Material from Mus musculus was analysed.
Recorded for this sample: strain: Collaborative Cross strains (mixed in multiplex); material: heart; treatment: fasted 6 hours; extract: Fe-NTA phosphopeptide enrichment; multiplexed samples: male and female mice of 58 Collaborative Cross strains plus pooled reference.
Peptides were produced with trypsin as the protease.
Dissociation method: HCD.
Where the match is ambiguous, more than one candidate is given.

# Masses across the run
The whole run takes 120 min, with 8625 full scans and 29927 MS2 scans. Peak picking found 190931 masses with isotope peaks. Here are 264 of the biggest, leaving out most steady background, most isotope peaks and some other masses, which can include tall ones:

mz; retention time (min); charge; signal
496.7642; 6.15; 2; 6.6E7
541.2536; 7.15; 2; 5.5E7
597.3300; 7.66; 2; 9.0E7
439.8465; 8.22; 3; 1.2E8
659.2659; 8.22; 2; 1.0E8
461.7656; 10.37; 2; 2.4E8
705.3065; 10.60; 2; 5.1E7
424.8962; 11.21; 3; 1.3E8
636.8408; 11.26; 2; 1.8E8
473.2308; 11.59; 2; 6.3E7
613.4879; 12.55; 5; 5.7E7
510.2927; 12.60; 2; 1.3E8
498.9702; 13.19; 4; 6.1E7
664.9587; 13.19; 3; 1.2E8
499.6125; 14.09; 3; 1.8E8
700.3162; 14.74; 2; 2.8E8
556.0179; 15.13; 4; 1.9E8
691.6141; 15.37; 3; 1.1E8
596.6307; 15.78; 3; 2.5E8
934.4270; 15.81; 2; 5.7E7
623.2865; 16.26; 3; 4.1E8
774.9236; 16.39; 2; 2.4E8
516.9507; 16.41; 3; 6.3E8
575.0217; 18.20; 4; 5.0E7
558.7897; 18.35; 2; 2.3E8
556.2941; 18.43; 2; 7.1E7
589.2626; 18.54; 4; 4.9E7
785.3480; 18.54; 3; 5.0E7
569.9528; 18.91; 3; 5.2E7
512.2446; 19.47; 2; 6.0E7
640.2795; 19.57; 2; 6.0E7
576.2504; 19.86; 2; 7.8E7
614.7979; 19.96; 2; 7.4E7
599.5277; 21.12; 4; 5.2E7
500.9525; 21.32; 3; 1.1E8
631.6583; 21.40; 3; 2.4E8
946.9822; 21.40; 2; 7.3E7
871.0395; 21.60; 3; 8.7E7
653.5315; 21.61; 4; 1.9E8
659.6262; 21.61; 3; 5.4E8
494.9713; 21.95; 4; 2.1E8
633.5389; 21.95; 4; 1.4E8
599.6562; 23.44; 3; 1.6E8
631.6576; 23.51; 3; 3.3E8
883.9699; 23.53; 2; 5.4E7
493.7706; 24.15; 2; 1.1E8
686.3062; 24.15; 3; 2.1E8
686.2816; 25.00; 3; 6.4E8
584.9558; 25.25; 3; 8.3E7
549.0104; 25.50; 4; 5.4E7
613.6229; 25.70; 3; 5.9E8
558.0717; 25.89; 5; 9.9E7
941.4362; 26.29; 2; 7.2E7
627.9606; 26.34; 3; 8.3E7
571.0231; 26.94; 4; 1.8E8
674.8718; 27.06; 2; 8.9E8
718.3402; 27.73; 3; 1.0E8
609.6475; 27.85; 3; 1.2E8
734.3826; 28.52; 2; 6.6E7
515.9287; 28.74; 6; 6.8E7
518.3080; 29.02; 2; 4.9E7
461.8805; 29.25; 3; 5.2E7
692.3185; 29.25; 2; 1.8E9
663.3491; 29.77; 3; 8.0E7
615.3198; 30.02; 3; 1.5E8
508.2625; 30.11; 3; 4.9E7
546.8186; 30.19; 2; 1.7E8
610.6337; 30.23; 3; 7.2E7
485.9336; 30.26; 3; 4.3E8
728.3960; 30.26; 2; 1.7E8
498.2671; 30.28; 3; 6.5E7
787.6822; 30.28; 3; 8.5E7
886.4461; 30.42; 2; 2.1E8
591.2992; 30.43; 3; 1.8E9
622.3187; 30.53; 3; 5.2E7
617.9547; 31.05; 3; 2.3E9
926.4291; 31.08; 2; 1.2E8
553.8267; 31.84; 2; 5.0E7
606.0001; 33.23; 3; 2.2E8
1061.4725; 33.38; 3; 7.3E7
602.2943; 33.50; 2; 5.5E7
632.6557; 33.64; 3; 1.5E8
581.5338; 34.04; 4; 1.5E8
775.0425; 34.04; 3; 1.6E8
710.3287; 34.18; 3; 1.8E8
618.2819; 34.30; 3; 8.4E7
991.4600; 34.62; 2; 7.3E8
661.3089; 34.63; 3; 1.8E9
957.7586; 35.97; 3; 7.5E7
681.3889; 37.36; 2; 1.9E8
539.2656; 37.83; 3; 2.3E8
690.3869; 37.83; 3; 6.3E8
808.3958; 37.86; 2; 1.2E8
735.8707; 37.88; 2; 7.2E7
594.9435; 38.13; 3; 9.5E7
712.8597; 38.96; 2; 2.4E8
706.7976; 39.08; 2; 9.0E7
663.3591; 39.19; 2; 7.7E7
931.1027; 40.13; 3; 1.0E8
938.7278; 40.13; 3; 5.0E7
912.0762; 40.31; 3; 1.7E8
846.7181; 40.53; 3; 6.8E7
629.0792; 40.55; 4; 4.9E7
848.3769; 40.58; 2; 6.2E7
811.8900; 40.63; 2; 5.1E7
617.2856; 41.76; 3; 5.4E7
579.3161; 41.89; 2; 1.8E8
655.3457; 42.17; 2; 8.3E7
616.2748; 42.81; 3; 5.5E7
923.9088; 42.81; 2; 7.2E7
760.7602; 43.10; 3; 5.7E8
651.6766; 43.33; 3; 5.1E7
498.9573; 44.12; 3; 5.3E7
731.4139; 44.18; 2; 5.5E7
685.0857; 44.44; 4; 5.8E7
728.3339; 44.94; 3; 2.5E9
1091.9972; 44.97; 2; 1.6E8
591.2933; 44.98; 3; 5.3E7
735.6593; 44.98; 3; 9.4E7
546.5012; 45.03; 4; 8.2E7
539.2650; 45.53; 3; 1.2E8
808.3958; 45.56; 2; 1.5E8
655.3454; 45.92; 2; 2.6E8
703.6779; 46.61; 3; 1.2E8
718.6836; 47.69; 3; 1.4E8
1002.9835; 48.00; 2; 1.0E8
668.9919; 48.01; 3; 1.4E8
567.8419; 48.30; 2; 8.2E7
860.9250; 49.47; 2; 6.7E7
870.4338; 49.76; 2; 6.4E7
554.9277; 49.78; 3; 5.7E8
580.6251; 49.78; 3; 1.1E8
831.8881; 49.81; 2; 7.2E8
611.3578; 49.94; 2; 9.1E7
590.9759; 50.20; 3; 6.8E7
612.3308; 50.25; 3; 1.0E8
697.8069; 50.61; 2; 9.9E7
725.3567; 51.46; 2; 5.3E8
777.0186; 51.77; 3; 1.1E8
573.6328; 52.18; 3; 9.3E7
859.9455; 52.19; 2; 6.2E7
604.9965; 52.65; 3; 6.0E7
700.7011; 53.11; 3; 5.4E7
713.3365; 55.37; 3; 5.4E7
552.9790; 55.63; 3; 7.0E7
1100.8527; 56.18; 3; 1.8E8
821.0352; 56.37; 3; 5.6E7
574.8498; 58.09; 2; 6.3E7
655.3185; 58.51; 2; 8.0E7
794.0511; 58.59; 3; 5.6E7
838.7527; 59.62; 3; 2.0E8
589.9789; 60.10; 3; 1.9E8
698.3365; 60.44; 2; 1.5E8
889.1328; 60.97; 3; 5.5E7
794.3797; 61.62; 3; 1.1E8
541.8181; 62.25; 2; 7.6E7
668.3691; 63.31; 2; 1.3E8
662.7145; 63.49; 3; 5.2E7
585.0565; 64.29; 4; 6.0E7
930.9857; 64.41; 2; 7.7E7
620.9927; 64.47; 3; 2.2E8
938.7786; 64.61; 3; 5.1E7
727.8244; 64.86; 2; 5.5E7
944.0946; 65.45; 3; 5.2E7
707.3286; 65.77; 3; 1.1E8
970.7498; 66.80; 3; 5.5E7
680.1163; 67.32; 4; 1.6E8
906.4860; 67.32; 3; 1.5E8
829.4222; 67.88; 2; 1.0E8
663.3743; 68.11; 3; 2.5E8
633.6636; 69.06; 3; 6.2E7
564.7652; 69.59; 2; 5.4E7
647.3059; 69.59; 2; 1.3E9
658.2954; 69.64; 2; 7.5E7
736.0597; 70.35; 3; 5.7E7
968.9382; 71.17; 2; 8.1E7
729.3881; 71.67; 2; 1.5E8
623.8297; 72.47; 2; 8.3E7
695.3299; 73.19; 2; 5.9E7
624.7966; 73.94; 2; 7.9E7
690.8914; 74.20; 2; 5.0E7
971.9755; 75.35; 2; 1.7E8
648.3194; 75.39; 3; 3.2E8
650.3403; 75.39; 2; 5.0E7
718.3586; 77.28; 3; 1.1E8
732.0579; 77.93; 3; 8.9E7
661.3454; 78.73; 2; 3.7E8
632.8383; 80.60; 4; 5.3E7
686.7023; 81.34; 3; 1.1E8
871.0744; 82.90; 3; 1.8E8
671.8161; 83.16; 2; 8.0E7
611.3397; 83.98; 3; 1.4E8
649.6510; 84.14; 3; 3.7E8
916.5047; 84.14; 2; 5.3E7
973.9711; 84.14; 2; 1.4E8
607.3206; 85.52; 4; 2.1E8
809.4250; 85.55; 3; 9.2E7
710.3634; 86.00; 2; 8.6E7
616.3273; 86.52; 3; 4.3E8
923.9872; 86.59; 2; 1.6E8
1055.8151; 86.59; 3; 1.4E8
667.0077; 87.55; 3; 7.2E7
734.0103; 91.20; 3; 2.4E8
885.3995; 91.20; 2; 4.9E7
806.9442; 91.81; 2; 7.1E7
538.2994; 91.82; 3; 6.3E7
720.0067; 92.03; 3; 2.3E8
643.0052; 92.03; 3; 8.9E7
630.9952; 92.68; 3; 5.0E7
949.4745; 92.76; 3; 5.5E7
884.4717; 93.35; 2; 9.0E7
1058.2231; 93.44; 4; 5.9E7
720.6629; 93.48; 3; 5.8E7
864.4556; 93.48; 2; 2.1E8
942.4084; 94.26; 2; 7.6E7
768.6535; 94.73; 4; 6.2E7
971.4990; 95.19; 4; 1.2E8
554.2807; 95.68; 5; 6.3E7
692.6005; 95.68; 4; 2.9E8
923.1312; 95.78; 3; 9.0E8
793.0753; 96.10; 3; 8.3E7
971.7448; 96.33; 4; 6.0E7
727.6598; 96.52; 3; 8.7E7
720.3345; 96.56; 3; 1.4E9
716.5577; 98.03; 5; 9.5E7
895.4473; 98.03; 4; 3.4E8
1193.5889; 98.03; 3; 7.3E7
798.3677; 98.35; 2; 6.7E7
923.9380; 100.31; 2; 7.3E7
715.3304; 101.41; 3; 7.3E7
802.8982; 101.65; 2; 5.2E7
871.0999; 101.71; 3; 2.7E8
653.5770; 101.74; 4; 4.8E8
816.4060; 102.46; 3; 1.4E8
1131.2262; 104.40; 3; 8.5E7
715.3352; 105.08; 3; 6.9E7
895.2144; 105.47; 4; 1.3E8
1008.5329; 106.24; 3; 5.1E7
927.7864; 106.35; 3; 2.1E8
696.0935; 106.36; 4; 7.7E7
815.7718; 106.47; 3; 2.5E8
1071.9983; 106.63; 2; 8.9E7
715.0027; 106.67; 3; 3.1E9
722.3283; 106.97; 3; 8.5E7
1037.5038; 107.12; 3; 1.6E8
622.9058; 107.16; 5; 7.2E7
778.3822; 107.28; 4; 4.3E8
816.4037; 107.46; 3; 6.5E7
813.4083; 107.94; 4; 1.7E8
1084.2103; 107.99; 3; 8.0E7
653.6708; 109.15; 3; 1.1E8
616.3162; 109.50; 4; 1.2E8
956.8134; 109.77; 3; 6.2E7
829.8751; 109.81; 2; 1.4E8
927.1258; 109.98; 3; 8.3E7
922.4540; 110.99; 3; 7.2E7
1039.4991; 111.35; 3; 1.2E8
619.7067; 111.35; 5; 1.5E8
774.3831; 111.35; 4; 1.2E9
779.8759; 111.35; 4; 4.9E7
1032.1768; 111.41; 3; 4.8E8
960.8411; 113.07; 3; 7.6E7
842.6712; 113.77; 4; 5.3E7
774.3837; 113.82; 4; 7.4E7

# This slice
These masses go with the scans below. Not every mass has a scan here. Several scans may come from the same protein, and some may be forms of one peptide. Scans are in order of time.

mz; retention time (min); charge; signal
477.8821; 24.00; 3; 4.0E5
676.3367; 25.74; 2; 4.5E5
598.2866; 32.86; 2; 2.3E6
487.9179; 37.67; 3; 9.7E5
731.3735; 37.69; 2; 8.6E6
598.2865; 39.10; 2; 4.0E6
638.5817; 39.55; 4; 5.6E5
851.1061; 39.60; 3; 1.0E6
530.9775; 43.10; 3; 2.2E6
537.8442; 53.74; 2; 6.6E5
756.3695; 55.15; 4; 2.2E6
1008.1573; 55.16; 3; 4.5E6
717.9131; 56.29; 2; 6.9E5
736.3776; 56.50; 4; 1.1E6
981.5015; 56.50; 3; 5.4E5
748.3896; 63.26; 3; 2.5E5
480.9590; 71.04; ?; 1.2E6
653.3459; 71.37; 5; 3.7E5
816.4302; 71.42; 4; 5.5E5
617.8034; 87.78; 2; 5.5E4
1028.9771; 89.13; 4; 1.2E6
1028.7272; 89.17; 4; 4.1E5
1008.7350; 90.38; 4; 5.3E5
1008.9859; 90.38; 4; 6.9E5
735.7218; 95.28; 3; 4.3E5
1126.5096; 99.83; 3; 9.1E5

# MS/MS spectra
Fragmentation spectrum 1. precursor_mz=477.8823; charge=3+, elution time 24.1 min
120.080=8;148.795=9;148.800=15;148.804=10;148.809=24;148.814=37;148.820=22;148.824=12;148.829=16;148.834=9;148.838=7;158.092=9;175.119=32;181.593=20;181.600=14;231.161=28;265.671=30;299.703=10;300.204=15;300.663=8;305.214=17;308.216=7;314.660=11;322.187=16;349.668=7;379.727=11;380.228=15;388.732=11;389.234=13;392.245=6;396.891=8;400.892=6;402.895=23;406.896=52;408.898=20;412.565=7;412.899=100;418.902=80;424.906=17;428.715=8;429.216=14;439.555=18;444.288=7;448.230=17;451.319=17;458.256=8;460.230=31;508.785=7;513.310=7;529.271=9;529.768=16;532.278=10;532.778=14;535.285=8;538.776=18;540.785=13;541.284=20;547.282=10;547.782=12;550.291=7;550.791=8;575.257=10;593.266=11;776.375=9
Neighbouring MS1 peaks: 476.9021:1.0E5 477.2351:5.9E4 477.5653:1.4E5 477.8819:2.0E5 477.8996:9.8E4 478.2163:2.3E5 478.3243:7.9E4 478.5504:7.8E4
Best match: (tmtpro)-RS(ph)IDSS(ph)FR (prob. 55%) or (tmtpro)-RS(ph)IDS(ph)SFR (prob. 40%)
Fragment assignments (best match): imm(F) 120.08; y1-NH3 158.09; y1 175.12; b1++ 231.16; b2-H3PO4++ 265.67; cleaved tag 305.21; b2++ 314.66; y2 322.19; b4-H3PO4++ 379.73; b4++ 428.72; y5-H3PO4 593.27

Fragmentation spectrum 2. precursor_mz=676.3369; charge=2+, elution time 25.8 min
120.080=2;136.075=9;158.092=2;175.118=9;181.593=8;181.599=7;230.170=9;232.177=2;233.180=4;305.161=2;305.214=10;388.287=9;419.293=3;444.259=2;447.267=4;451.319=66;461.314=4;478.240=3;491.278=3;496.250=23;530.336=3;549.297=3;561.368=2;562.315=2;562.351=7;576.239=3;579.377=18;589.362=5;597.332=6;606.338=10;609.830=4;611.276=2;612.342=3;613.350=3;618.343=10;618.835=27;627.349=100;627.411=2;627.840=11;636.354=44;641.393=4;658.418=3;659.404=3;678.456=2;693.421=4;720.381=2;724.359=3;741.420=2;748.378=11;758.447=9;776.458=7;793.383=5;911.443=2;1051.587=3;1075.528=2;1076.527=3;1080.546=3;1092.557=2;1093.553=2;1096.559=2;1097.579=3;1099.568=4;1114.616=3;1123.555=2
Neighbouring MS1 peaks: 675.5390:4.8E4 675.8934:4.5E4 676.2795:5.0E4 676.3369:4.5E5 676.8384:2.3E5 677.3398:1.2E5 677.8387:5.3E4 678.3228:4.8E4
Best match: (tmtpro)-RS(ph)IDSSFR (prob. 99%)
Fragment assignments: imm(F) 120.08; y1-NH3 158.09; y1 175.12; y2-NH3 305.16; cleaved tag 305.21; b1 461.31; y4-H2O 478.24; y4 496.25; b2-H3PO4 530.34; y5 611.28; p-H3PO4++ 627.35; y6 724.36; b4-H3PO4 758.45; y7-H3PO4 793.38

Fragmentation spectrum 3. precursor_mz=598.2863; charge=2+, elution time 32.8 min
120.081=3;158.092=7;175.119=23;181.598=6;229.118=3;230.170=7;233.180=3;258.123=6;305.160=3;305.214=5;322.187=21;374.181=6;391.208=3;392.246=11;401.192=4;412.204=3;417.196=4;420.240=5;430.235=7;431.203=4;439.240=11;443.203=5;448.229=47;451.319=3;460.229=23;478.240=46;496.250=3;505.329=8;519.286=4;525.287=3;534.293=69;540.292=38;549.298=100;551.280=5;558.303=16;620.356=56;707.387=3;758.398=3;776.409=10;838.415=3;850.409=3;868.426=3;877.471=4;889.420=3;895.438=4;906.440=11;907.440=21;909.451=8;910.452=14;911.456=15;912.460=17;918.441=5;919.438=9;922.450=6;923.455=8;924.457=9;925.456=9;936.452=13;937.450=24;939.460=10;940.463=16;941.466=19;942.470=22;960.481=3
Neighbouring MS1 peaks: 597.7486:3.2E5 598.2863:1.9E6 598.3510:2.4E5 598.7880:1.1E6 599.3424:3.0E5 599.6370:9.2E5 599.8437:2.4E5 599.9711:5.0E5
Best match: (tmtpro)-SIDSS(ph)FR (prob. 98%)
Fragment assignments: imm(F) 120.08; y1-NH3 158.09; y1 175.12; y2-NH3 305.16; cleaved tag 305.21; y2 322.19; y3-H3PO4 391.21; b1 392.25; y4-H3PO4 478.24; b2 505.33; p-H3PO4++ 549.30; b3 620.36; b4 707.39; b5-H3PO4 776.41

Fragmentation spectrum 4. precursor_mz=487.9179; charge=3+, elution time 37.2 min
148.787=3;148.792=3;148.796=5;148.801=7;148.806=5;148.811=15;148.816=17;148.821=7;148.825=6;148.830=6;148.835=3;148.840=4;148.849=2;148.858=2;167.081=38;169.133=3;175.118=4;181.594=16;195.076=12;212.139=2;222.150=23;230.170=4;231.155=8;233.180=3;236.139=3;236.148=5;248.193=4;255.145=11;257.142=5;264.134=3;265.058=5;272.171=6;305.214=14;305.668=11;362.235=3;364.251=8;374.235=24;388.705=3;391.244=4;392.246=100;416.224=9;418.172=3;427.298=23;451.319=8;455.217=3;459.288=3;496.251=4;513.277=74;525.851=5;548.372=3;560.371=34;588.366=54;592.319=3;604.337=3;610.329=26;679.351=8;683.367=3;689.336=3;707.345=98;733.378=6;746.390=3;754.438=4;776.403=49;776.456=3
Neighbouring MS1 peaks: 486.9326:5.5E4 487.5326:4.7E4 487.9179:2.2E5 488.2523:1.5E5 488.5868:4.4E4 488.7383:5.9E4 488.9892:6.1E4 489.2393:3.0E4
Best match: (tmtpro)-SPVPS(ph)PPGSPR (prob. 99%)
Fragment assignments: y1 175.12; y2-NH3 255.15; y5++ 257.14; internal PS(ph) 265.06; y2 272.17; cleaved tag 305.21; y6++ 305.67; a1 364.25; y8-H3PO4++ 388.71; b1 392.25; y4 416.22; y5-NH3 496.25; y5 513.28; a3 560.37; b3 588.37; y6-H2O 592.32; y6 610.33; y7-H3PO4 679.35; b5-H3PO4 754.44; y8-H3PO4 776.40

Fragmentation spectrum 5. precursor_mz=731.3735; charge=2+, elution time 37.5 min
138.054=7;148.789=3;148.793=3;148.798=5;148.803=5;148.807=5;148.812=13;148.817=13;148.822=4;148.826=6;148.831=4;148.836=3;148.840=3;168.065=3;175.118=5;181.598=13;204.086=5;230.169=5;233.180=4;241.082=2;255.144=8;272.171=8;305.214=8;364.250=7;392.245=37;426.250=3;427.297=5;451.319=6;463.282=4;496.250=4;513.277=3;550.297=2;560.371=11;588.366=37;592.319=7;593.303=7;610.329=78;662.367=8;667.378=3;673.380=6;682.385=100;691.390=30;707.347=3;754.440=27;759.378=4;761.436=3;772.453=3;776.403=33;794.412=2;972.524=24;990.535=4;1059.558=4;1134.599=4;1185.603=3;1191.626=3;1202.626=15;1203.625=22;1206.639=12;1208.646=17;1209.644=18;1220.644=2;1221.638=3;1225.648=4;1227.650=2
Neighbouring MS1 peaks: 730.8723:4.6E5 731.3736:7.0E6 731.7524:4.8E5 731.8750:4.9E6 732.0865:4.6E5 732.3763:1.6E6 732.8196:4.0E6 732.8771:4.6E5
Same neutral mass as scan 4, at another charge and at about the same time. Shared peaks include scan 4's b1, b3, y1, y2, y5 and y6.
Best match: (tmtpro)-SPVPS(ph)PPGSPR (prob. 99%)
Fragment assignments: y1 175.12; y2-NH3 255.14; y2 272.17; cleaved tag 305.21; a1 364.25; b1 392.25; y5-NH3 496.25; y5 513.28; a3 560.37; b3 588.37; y6-H2O 592.32; y6-NH3 593.30; y6 610.33; p-H3PO4++ 682.39; b5-H3PO4 754.44; y8-H3PO4 776.40; y10-H3PO4 972.52

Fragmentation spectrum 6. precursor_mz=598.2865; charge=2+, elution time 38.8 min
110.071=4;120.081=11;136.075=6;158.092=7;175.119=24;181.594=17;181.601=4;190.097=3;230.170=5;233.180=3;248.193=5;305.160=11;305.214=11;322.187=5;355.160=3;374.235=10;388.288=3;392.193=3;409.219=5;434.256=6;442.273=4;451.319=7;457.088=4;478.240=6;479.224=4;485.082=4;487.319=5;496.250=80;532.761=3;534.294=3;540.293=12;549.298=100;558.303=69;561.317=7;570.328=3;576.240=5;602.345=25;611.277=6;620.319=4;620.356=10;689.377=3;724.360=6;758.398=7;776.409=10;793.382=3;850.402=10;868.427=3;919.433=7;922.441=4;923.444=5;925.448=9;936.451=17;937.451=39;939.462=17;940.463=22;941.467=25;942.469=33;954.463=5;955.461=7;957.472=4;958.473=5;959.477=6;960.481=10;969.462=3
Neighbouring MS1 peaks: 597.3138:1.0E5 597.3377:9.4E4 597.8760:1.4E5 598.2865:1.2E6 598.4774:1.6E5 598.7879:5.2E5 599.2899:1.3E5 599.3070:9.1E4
Relative to scan 2, this peptide measures about 156.10 Da lighter. Shared peaks include scan 2's y1, y4, y5 and y6.
Best match: (tmtpro)-S(ph)IDSSFR (prob. 99%)
Fragment assignments: imm(F) 120.08; y1-NH3 158.09; y1 175.12; y2-NH3 305.16; cleaved tag 305.21; y2 322.19; y3-NH3 392.19; y3 409.22; y4-H2O 478.24; y4-NH3 479.22; b2-H3PO4 487.32; y4 496.25; p-H3PO4++ 549.30; b3-H3PO4 602.35; y5 611.28; b4-H3PO4 689.38; y6 724.36; b5-H3PO4 776.41

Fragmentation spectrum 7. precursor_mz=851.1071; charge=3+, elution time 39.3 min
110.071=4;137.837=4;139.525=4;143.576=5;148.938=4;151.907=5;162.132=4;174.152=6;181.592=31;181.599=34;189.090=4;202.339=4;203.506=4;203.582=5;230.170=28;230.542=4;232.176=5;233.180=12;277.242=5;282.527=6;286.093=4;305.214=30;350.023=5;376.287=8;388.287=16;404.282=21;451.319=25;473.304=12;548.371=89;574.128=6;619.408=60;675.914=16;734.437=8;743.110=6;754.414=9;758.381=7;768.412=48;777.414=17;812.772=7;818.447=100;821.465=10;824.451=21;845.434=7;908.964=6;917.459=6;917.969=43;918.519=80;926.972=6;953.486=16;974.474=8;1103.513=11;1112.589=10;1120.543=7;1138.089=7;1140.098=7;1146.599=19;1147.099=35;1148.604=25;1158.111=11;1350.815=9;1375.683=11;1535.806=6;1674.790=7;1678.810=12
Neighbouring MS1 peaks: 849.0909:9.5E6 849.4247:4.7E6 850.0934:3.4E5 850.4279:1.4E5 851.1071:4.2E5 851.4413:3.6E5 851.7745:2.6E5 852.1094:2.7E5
Best match: (tmtpro)-VS(ph)ENEEEK(tmtpro)PSDAPK(tmtpro) (prob. 99%)
Fragment assignments: cleaved tag 305.21; a1 376.29; b1 404.28; y1 451.32; b2-H3PO4 473.30; y2 548.37; y3 619.41; y7++ 675.91; y4 734.44; b8-H3PO4++ 768.41; p-H3PO4+++ 818.45; y5 821.47; p-NH3+++ 845.43; b11-H3PO4++ 917.97; y6 918.52; b12-H3PO4++ 953.49; b6-H3PO4 974.47; b7-H3PO4 1103.51; y7 1350.82; b8-H3PO4 1535.81

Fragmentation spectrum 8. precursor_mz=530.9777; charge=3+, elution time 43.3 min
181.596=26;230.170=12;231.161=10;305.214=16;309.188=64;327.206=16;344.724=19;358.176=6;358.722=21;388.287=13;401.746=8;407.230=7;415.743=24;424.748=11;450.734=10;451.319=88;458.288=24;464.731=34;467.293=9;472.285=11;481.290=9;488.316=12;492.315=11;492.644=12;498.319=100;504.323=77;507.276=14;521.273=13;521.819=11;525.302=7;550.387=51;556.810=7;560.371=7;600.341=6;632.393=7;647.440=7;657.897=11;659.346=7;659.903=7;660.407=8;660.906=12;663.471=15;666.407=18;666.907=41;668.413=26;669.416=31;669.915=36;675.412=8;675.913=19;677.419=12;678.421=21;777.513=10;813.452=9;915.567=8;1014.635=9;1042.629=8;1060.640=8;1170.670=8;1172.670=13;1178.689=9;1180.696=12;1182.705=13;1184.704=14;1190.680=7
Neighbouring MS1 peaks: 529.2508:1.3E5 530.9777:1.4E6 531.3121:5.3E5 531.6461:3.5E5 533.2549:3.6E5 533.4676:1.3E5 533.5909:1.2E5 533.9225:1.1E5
Best match: (tmtpro)-RSS(ph)VNLVK(tmtpro) (prob. 80%) or (tmtpro)-RS(ph)SVNLVK(tmtpro) (prob. 20%)
Fragment assignments (best match): b1++ 231.16; cleaved tag 305.21; b3-H3PO4++ 309.19; b3++ 358.18; b4-H3PO4++ 358.72; b5-H3PO4++ 415.74; y1 451.32; b5++ 464.73; b6-H3PO4++ 472.29; p-H3PO4+++ 498.32; b6++ 521.27; b7-H3PO4++ 521.82; p-NH3+++ 525.30; y2 550.39; y3 663.47; y4 777.51; b7-H3PO4 1042.63

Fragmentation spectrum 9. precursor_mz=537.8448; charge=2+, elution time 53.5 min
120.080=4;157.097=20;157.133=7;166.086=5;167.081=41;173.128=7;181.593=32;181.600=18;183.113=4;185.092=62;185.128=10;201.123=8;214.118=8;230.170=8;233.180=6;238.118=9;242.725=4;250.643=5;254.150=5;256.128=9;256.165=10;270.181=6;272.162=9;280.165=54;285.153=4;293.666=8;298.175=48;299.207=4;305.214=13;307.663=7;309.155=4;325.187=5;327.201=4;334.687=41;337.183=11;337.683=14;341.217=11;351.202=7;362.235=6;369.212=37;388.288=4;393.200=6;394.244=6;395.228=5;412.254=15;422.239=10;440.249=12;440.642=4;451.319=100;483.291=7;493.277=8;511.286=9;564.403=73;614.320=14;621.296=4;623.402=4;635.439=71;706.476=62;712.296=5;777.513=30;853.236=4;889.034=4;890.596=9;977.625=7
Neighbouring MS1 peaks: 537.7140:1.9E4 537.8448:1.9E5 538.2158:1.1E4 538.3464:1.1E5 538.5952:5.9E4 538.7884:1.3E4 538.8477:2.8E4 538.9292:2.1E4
Best match: (ac)-AALAALAK(tmtpro) (prob. 55%) or (ac)-AALAAALK(tmtpro) (prob. 40%)
Fragment assignments (best match): a2 157.10; internal AL-CO 157.13; b2-H2O 167.08; b2 185.09; internal AL 185.13; internal ALA 256.17; a3 270.18; b3-H2O 280.17; b3 298.18; cleaved tag 305.21; internal ALAA 327.20; a4 341.22; b4-H2O 351.20; b4 369.21; a5 412.25; b5-H2O 422.24; b5 440.25; y1 451.32; y3 635.44; y4 706.48; y5 777.51; y6 890.60

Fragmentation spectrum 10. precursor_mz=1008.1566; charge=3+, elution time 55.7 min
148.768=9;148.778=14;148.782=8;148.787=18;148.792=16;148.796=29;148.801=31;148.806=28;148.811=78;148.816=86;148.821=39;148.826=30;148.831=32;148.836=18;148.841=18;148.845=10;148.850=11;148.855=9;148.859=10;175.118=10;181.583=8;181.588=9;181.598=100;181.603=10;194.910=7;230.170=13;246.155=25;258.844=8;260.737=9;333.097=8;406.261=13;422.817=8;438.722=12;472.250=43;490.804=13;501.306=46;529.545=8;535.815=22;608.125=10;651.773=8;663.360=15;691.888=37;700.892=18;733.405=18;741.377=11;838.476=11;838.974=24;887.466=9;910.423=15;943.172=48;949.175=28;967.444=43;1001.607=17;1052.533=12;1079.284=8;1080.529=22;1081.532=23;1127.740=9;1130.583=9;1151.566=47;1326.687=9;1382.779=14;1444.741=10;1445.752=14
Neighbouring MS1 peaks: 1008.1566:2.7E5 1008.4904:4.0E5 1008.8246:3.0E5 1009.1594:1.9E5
Best match: (tmtpro)-TQESC(cam)GIAPLT(ph)PSQS(ph)PK(tmtpro)PEAR (prob. 95%)
Fragment assignments: y1 175.12; y2 246.16; b1 406.26; y4 472.25; y6++ 501.31; y7-H3PO4++ 535.82; b3 663.36; y10-H3PO4++ 691.89; y13-H3PO4++ 887.47; b5 910.42; b6 967.44; y6 1001.61; a7 1052.53; b7 1080.53; b7 M+1 1081.53; b8 1151.57; y10-H3PO4 1382.78; b11-H3PO4 1444.74; b11-H3PO4 M+1 1445.75

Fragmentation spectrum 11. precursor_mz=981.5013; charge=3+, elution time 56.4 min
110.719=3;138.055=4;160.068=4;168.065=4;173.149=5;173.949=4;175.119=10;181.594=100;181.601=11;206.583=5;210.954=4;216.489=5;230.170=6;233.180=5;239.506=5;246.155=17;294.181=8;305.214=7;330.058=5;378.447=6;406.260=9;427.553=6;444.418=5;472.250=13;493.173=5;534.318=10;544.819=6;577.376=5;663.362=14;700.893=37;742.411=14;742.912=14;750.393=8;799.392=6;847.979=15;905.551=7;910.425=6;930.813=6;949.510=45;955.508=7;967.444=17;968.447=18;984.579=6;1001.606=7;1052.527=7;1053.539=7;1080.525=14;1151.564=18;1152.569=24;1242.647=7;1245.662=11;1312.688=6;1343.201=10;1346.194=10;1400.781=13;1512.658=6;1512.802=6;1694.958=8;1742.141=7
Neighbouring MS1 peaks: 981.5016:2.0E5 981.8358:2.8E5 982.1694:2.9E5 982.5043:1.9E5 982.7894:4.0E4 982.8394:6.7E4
Compared with scan 10, this peptide measures about 79.97 Da lighter. Recurring here: that scan's b5, b6, b7, b8, y1, y2, y4 and y6.
Best match: (tmtpro)-TQESC(cam)GIAPLT(ph)PSQSPK(tmtpro)PEAR (prob. 99%)
Fragment assignments: y1 175.12; y2 246.16; cleaved tag 305.21; b1 406.26; y4 472.25; b2 534.32; y7++ 544.82; b3 663.36; y10++ 700.89; y11-H3PO4++ 742.41; y11-H3PO4++ M+1 742.91; b4 750.39; b5 910.43; b6 967.44; b6 M+1 968.45; y6-NH3 984.58; y6 1001.61; a7 1052.53; a7 M+1 1053.54; b7 1080.53; b8 1151.56; b8 M+1 1152.57; y10 1400.78

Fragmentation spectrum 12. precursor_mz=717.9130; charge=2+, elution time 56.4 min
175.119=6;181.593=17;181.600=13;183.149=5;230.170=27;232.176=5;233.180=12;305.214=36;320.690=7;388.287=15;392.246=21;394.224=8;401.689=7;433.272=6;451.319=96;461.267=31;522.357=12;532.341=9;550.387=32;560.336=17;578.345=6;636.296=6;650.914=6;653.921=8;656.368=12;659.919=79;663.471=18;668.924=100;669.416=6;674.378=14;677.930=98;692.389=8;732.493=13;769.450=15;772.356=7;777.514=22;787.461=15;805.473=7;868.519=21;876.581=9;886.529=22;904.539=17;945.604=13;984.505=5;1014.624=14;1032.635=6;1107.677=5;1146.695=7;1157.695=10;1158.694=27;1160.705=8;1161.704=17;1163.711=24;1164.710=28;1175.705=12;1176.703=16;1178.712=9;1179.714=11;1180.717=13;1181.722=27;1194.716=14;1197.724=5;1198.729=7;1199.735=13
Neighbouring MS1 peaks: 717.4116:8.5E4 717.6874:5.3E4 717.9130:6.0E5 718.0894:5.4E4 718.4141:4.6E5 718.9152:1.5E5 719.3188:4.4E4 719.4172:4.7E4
Best match: (tmtpro)-SS(ph)VNLVK(tmtpro) (prob. 99%)
Fragment assignments: cleaved tag 305.21; b1 392.25; y1 451.32; b2-H3PO4 461.27; y2 550.39; b3-H3PO4 560.34; y3 663.47; p-H3PO4++ 668.92; b4-H3PO4 674.38; b4 772.36; y4 777.51; b5-H3PO4 787.46; y5 876.58; b6-H3PO4 886.53; y6-H3PO4 945.60; b6 984.51

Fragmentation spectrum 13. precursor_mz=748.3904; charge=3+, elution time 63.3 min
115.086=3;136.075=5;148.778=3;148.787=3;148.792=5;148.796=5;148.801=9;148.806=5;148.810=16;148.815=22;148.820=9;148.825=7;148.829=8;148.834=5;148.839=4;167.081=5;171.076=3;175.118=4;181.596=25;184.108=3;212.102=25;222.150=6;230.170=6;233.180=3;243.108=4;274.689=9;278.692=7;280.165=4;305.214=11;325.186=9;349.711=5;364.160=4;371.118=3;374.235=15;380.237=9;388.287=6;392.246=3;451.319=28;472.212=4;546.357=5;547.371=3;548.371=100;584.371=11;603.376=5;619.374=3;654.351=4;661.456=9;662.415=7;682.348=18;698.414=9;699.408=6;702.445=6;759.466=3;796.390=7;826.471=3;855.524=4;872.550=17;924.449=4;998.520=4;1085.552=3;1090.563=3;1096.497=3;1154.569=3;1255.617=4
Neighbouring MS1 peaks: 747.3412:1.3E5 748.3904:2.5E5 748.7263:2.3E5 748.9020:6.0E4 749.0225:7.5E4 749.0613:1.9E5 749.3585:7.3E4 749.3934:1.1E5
Best match: (tmtpro)-S(ph)PLNQGDSSTPNLPK(tmtpro) (prob. 99%)
Fragment assignments: internal PN-CO 184.11; internal PN 212.10; internal NQ 243.11; y2++ 274.69; cleaved tag 305.21; internal PLN 325.19; y1 451.32; b1 472.21; y2 548.37; b3-H3PO4 584.37; a3 654.35; y3 661.46; b3 682.35; b4-H3PO4 698.41; b4 796.39; b5-H3PO4 826.47; y5-NH3 855.52; y5 872.55; b5 924.45; b7-H3PO4 998.52; b8-H3PO4 1085.55; b7 1096.50

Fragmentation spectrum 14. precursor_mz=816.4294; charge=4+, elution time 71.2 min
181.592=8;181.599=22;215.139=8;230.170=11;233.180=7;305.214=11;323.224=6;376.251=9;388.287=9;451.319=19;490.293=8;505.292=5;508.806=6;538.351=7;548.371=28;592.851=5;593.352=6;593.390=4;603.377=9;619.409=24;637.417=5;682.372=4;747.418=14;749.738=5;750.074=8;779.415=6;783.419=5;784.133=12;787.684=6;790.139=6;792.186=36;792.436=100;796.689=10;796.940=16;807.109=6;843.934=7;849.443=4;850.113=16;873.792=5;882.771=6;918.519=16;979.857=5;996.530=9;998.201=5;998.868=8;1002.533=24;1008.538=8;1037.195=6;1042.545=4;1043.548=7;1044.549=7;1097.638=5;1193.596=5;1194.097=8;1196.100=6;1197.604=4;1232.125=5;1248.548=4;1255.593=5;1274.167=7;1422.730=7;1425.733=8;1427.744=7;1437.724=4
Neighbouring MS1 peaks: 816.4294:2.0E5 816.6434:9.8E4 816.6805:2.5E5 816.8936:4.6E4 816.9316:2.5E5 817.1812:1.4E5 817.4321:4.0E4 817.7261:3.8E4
Compared with scan 7, this peptide measures about 711.39 Da heavier. The peaks in common include scan 7's y1, y2, y3 and y6.
Best match: (tmtpro)-AELELRVS(ph)ENEEEK(tmtpro)PSDAPK(tmtpro) (prob. 99%)
Fragment assignments: cleaved tag 305.21; b1 376.25; y1 451.32; b2 505.29; b6++ 508.81; y2 548.37; b8-H3PO4++ 592.85; b8-H3PO4++ M+1 593.35; y3 619.41; b4 747.42; y6 918.52; y15-NH3++ 1193.60; y15-NH3++ M+1 1194.10; y17-H3PO4++ 1274.17

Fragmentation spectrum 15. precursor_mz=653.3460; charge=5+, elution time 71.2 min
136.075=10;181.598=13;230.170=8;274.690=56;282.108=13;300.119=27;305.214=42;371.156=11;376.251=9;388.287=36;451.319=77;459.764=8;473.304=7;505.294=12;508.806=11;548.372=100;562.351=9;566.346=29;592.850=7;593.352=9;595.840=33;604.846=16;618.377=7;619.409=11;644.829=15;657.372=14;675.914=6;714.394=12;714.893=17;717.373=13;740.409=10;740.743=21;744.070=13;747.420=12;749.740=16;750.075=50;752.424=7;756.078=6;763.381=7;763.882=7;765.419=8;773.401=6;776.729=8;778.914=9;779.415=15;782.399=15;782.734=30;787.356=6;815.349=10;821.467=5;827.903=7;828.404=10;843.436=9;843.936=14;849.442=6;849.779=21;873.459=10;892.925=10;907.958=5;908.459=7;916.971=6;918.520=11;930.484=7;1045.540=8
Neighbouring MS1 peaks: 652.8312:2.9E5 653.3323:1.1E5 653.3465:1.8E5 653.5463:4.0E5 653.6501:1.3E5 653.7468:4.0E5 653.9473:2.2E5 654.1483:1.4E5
The same neutral mass as scan 14, in a different charge state and at about the same time. The peaks in common include that scan's b1, b2, b4, b6++, y1, y2, y3 and y6.
Best match: (tmtpro)-AELELRVS(ph)ENEEEK(tmtpro)PSDAPK(tmtpro) (prob. 99%)
Fragment assignments: y2++ 274.69; internal PSD-H2O 282.11; internal PSD 300.12; cleaved tag 305.21; internal PSDA 371.16; b1 376.25; y1 451.32; y6++ 459.76; b2 505.29; b6++ 508.81; y2 548.37; b8-H3PO4++ 592.85; b8-H3PO4++ M+1 593.35; b3 618.38; y3 619.41; b9-H3PO4++ 657.37; y7++ 675.91; b10-H3PO4++ 714.39; b10-H3PO4++ M+1 714.89; b4 747.42; b10++ 763.38; b10++ M+1 763.88; b11-H3PO4++ 778.91; b11-H3PO4++ M+1 779.42; b14+++ 782.40; b14+++ M+1 782.73; y5 821.47; b11++ 827.90; b11++ M+1 828.40; b12-H3PO4++ 843.44; b12-H3PO4++ M+1 843.94; b13-H3PO4++ 907.96; b13-H3PO4++ M+1 908.46; y6 918.52

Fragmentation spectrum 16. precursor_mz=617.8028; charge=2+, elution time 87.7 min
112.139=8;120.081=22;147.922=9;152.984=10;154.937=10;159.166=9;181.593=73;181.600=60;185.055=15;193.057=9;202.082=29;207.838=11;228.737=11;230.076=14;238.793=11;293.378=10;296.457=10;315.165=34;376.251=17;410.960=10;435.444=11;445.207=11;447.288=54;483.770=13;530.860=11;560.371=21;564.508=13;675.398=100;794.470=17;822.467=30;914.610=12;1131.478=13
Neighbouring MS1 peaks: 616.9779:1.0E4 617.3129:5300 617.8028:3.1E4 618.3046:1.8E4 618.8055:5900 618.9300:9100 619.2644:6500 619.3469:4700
Best match: (tmtpro)-AAIDFLS(ph)N (prob. 85%)
Fragment assignments: imm(F) 120.08; y2-H3PO4 202.08; y3-H3PO4 315.17; b1 376.25; b2 447.29; b3 560.37; b4 675.40; a5 794.47; b5 822.47

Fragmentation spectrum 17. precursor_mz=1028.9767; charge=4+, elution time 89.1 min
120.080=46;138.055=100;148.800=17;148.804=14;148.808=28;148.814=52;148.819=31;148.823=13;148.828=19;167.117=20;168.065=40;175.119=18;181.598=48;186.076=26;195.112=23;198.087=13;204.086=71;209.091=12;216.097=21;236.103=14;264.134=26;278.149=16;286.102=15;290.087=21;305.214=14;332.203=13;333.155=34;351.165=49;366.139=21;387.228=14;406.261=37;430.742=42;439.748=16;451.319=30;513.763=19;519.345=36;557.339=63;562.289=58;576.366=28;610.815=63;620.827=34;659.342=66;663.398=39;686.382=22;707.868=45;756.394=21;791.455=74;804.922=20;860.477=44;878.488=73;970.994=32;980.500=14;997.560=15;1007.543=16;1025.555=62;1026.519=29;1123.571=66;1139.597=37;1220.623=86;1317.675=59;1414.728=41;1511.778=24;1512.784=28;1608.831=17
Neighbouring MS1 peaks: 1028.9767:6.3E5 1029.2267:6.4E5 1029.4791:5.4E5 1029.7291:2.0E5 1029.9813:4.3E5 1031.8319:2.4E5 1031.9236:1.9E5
Best match: (tmtpro)-TLGSQSFNTSDSTMLT(ph)PPSS(ph)PPPPPPPNEEPATLR picked at isotope +1 (prob. 15%) or (tmtpro)-TLGSQSFNTS(ph)DSTMLTPPSS(ph)PPPPPPPNEEPATLR picked at isotope +1 (prob. 10%) or (tmtpro)-TLGSQSFNTSDS(ph)TMLTPPSS(ph)PPPPPPPNEEPATLR picked at isotope +1 (prob. 10%) or (tmtpro)-TLGSQSFNTS(ph)DSTMLT(ph)PPSSPPPPPPPNEEPATLR picked at isotope +1 (prob. 10%)
Fragment assignments (best match): imm(F) 120.08; internal PP-CO 167.12; y1 175.12; internal PP 195.11; internal SQ-H2O 198.09; internal SQ 216.10; cleaved tag 305.21; b1 406.26; y9++ 513.76; b2 519.35; y5 557.34; y10++ 562.29; b3 576.37; y11++ 610.82; y12++ 659.34; b4 663.40; y6 686.38; y13++ 707.87; y14++ 756.39; b5 791.46; y15++ 804.92; b6-H2O 860.48; b6 878.49; a7 997.56; b7-H2O 1007.54; b7 1025.56; y9 1026.52; y10 1123.57; b8 1139.60; y11 1220.62; y12 1317.68; y13 1414.73; y14 1511.78; y14 M+1 1512.78; y15 1608.83

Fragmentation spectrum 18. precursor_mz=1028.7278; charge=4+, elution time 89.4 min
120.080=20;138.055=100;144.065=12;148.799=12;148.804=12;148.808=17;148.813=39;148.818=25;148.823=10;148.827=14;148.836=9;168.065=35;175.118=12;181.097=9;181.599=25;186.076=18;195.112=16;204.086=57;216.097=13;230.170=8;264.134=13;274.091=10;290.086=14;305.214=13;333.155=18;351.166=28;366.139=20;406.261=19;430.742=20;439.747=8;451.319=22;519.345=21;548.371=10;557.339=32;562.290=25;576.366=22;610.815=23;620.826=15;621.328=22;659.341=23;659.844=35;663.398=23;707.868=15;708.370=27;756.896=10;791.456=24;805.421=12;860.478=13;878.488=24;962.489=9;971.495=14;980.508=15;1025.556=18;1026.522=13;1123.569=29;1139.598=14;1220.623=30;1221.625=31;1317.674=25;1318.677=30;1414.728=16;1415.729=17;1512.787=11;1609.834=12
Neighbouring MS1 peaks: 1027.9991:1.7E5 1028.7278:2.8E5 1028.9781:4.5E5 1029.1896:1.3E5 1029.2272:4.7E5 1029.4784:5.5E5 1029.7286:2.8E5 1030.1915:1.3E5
Best match: (tmtpro)-TLGSQSFNTSDSTMLT(ph)PPSS(ph)PPPPPPPNEEPATLR (prob. 20%) or (tmtpro)-TLGSQSFNTSDS(ph)TMLTPPSS(ph)PPPPPPPNEEPATLR (prob. 10%) or (tmtpro)-TLGSQSFNTSDSTMLTPPS(ph)S(ph)PPPPPPPNEEPATLR (prob. 10%) or (tmtpro)-TLGSQSFNTS(ph)DSTMLTPPSS(ph)PPPPPPPNEEPATLR (prob. 10%)
Fragment assignments (best match): imm(F) 120.08; y1 175.12; cleaved tag 305.21; b1 406.26; b2 519.35; a3 548.37; y5 557.34; y10++ 562.29; b3 576.37; y11++ 610.82; y12++ 659.34; y12++ M+1 659.84; b4 663.40; y13++ 707.87; b5 791.46; b6-H2O 860.48; b6 878.49; b7 1025.56; y9 1026.52; y10 1123.57; b8 1139.60; y11 1220.62; y11 M+1 1221.63; y12 1317.67; y12 M+1 1318.68; y13 1414.73; y13 M+1 1415.73

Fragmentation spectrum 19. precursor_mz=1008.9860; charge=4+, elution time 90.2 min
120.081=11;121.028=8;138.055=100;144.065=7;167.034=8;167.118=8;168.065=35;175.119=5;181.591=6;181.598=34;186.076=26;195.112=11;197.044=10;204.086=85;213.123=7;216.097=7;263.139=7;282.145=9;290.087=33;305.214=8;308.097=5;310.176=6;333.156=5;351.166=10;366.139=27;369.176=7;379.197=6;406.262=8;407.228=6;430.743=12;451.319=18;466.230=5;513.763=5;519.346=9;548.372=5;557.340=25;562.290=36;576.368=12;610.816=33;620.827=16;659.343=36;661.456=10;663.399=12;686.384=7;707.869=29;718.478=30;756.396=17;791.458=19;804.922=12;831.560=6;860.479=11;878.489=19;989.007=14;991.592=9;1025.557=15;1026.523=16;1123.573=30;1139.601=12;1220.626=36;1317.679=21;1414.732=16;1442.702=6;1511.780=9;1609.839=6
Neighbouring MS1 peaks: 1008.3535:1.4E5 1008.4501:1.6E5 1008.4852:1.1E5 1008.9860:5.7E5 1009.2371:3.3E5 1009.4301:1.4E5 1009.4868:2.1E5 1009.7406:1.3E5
Best match: (tmtpro)-TLGSQSFNTSDSTMLT(ph)PPSSPPPPPPPNEEPATLR picked at isotope +1 (prob. 40%) or (tmtpro)-TLGSQSFNTSDS(ph)TMLTPPSSPPPPPPPNEEPATLR picked at isotope +1 (prob. 30%) or (tmtpro)-TLGSQSFNTSDST(ph)MLTPPSSPPPPPPPNEEPATLR picked at isotope +1 (prob. 15%) or (tmtpro)-TLGSQSFNTSDSTMLTPPSS(ph)PPPPPPPNEEPATLR picked at isotope +1 (prob. 5%)
Fragment assignments (best match): imm(F) 120.08; internal PP-CO 167.12; y1 175.12; internal PP 195.11; internal SQ 216.10; internal PPS 282.15; cleaved tag 305.21; internal PPSS 369.18; internal SPPP 379.20; b1 406.26; internal PPSSP 466.23; y9++ 513.76; b2 519.35; a3 548.37; y5 557.34; y10++ 562.29; b3 576.37; y11++ 610.82; y12++ 659.34; b4 663.40; y6 686.38; y13++ 707.87; y14++ 756.40; b5 791.46; y15++ 804.92; b6-H2O 860.48; b6 878.49; y19++ 989.01; b7 1025.56; y9 1026.52; y10 1123.57; b8 1139.60; y11 1220.63; y12 1317.68; y13 1414.73; b11 1442.70; y14 1511.78

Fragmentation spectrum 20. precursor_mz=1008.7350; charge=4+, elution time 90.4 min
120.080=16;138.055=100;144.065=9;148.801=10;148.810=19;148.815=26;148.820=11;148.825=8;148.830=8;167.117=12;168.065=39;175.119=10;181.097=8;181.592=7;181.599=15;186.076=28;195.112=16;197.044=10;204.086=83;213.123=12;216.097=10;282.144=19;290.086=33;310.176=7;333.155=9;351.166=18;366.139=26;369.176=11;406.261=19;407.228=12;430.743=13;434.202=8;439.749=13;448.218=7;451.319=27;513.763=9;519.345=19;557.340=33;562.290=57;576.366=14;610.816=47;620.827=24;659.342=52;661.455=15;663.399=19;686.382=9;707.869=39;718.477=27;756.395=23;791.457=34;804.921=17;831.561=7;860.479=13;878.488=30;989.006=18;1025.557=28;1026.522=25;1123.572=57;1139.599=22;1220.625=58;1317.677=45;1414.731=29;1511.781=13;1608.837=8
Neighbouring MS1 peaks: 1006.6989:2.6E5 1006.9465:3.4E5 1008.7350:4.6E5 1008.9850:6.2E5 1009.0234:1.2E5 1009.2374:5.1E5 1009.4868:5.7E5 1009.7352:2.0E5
Best match: (tmtpro)-TLGSQSFNTSDSTMLT(ph)PPSSPPPPPPPNEEPATLR (prob. 25%) or (tmtpro)-TLGSQSFNTS(ph)DSTMLTPPSSPPPPPPPNEEPATLR (prob. 25%) or (tmtpro)-TLGSQSFNTSDS(ph)TMLTPPSSPPPPPPPNEEPATLR (prob. 25%) or (tmtpro)-TLGSQSFNTSDST(ph)MLTPPSSPPPPPPPNEEPATLR (prob. 10%)
Fragment assignments (best match): imm(F) 120.08; internal PP-CO 167.12; y1 175.12; internal PP 195.11; internal SQ 216.10; internal PPS 282.14; internal PPSS 369.18; b1 406.26; y9++ 513.76; b2 519.35; y5 557.34; y10++ 562.29; b3 576.37; y11++ 610.82; y12++ 659.34; b4 663.40; y6 686.38; y13++ 707.87; y14++ 756.40; b5 791.46; y15++ 804.92; b6-H2O 860.48; b6 878.49; y19++ 989.01; b7 1025.56; y9 1026.52; y10 1123.57; b8 1139.60; y11 1220.63; y12 1317.68; y13 1414.73; y14 1511.78; y15 1608.84

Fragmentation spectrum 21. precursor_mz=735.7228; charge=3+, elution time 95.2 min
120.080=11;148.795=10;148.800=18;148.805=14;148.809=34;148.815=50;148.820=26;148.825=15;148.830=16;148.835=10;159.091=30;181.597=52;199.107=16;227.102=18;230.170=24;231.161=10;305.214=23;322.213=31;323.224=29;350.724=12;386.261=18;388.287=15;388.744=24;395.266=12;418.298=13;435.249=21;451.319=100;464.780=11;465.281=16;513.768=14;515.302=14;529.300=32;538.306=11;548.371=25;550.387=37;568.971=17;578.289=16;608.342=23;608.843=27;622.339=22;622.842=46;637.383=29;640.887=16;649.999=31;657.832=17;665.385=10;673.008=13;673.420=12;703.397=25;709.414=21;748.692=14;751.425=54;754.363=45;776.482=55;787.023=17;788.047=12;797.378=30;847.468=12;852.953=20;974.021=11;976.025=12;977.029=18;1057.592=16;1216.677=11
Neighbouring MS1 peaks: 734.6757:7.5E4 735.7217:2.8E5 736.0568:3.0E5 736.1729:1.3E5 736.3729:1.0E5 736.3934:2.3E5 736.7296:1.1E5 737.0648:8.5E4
Best match: (tmtpro)-RLS(ph)GVEEWINGEK(tmtpro) (prob. 99%)
Fragment assignments: imm(W) 159.09; b1++ 231.16; cleaved tag 305.21; b3-H3PO4++ 322.21; b4-H3PO4++ 350.72; y1 451.32; b6-H3PO4++ 464.78; b6++ 513.77; b7-H3PO4++ 529.30; b7++ 578.29; b8-H3PO4++ 622.34; y3 637.38; y4 751.43; b7-H3PO4 1057.59

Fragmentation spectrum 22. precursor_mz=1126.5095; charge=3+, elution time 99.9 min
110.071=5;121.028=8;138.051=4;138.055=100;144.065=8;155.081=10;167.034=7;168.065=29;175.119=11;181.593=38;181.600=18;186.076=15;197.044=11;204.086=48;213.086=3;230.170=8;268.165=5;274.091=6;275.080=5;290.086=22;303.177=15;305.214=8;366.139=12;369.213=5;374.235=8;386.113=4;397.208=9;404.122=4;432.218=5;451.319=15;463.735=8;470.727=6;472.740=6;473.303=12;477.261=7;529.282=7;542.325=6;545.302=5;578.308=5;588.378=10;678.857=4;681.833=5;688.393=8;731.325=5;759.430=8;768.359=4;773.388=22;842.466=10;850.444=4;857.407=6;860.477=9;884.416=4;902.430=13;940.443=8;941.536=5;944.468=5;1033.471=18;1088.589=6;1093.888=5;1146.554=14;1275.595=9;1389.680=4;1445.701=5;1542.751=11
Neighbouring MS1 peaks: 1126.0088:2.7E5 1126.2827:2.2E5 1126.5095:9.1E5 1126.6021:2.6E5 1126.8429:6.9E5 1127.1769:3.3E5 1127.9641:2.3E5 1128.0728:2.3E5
Best match: (tmtpro)-S(ph)VSQATVENC(cam)MENPGLELMEGGNLEQR picked at isotope +1 (prob. 95%)
Fragment assignments: y1 175.12; internal PGL 268.17; y2 303.18; cleaved tag 305.21; internal ENC(cam)-H2O 386.11; internal PGLE 397.21; internal ENC(cam) 404.12; y3 432.22; b2-H3PO4 473.30; y4 545.30; b4-H3PO4 688.39; b5-H3PO4 759.43; b4-H2O 768.36; y7 773.39; b5 857.41; b6-H3PO4 860.48; y8-H2O 884.42; y8 902.43; b6-H2O 940.44; y9 1033.47; b8-H3PO4 1088.59; y10 1146.55; y11 1275.60; y13 1445.70; y14 1542.75

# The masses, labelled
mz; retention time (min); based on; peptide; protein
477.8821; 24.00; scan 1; (tmtpro)-RS(ph)IDSS(ph)FR (site uncertain); Hspa12b
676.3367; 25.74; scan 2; (tmtpro)-RS(ph)IDSSFR; Hspa12b
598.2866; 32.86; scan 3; (tmtpro)-SIDSS(ph)FR; Hspa12b
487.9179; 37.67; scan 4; (tmtpro)-SPVPS(ph)PPGSPR; Hspa12b
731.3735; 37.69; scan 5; (tmtpro)-SPVPS(ph)PPGSPR; Hspa12b
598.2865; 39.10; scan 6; (tmtpro)-S(ph)IDSSFR; Hspa12b
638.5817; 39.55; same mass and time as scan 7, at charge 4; (tmtpro)-VS(ph)ENEEEK(tmtpro)PSDAPK(tmtpro); Mical3
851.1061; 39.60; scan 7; (tmtpro)-VS(ph)ENEEEK(tmtpro)PSDAPK(tmtpro); Mical3
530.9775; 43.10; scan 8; (tmtpro)-RSS(ph)VNLVK(tmtpro) (site uncertain); Hspa12b
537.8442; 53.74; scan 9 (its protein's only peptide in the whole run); (ac)-AALAALAK(tmtpro) (uncertain); Slc13a3, if the peptide is right (rests on one peptide)
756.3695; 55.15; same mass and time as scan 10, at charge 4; (tmtpro)-TQESC(cam)GIAPLT(ph)PSQS(ph)PK(tmtpro)PEAR; Hspa12b
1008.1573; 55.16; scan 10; (tmtpro)-TQESC(cam)GIAPLT(ph)PSQS(ph)PK(tmtpro)PEAR; Hspa12b
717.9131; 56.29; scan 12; (tmtpro)-SS(ph)VNLVK(tmtpro); Hspa12b
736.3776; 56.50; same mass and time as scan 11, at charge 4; (tmtpro)-TQESC(cam)GIAPLT(ph)PSQSPK(tmtpro)PEAR; Hspa12b
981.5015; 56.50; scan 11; (tmtpro)-TQESC(cam)GIAPLT(ph)PSQSPK(tmtpro)PEAR; Hspa12b
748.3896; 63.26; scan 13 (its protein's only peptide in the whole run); (tmtpro)-S(ph)PLNQGDSSTPNLPK(tmtpro); Crebbp (rests on one peptide)
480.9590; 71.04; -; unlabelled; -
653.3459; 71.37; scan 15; (tmtpro)-AELELRVS(ph)ENEEEK(tmtpro)PSDAPK(tmtpro); Mical3
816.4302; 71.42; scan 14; (tmtpro)-AELELRVS(ph)ENEEEK(tmtpro)PSDAPK(tmtpro); Mical3
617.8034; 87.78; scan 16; (tmtpro)-AAIDFLS(ph)N; Hspa12b
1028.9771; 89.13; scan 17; (tmtpro)-TLGSQSFNTSDSTMLT(ph)PPSS(ph)PPPPPPPNEEPATLR picked at isotope +1 (only a guess); Mical3, if the peptide is right
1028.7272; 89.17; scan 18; (tmtpro)-TLGSQSFNTSDSTMLT(ph)PPSS(ph)PPPPPPPNEEPATLR (only a guess); Mical3, if the peptide is right
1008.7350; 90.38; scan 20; (tmtpro)-TLGSQSFNTSDSTMLT(ph)PPSSPPPPPPPNEEPATLR (site uncertain); Mical3
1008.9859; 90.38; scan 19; (tmtpro)-TLGSQSFNTSDSTMLT(ph)PPSSPPPPPPPNEEPATLR picked at isotope +1 (site uncertain); Mical3
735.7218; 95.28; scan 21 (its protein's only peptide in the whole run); (tmtpro)-RLS(ph)GVEEWINGEK(tmtpro); Slc28a2 (rests on one peptide)
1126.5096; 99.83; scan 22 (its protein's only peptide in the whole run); (tmtpro)-S(ph)VSQATVENC(cam)MENPGLELMEGGNLEQR picked at isotope +1; Slc28a2 (rests on one peptide)

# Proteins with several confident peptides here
- Scans 1, 2, 3, 4, 5, 6, 8, 10, 11, 12 and 16: 7 peptides of Heat shock 70 kDa protein 12B (Hspa12b, Q9CZJ2). These scans cover residues 21-52, 275-282, 432-439 and 678-685 of its 685 residues.
- Scans 7, 14, 15, 19 and 20: 3 peptides of [F-actin]-monooxygenase MICAL3 (Mical3, Q8CJ19). These scans cover residues 1124-1143 and 1437-1471 of its 1993 residues. Scans 17 and 18 may belong here too.
- Scans 21 and 22: 2 peptides of Sodium/nucleoside cotransporter 2 (Slc28a2, O88627). These scans cover residues 9-35 and 508-520 of its 660 residues.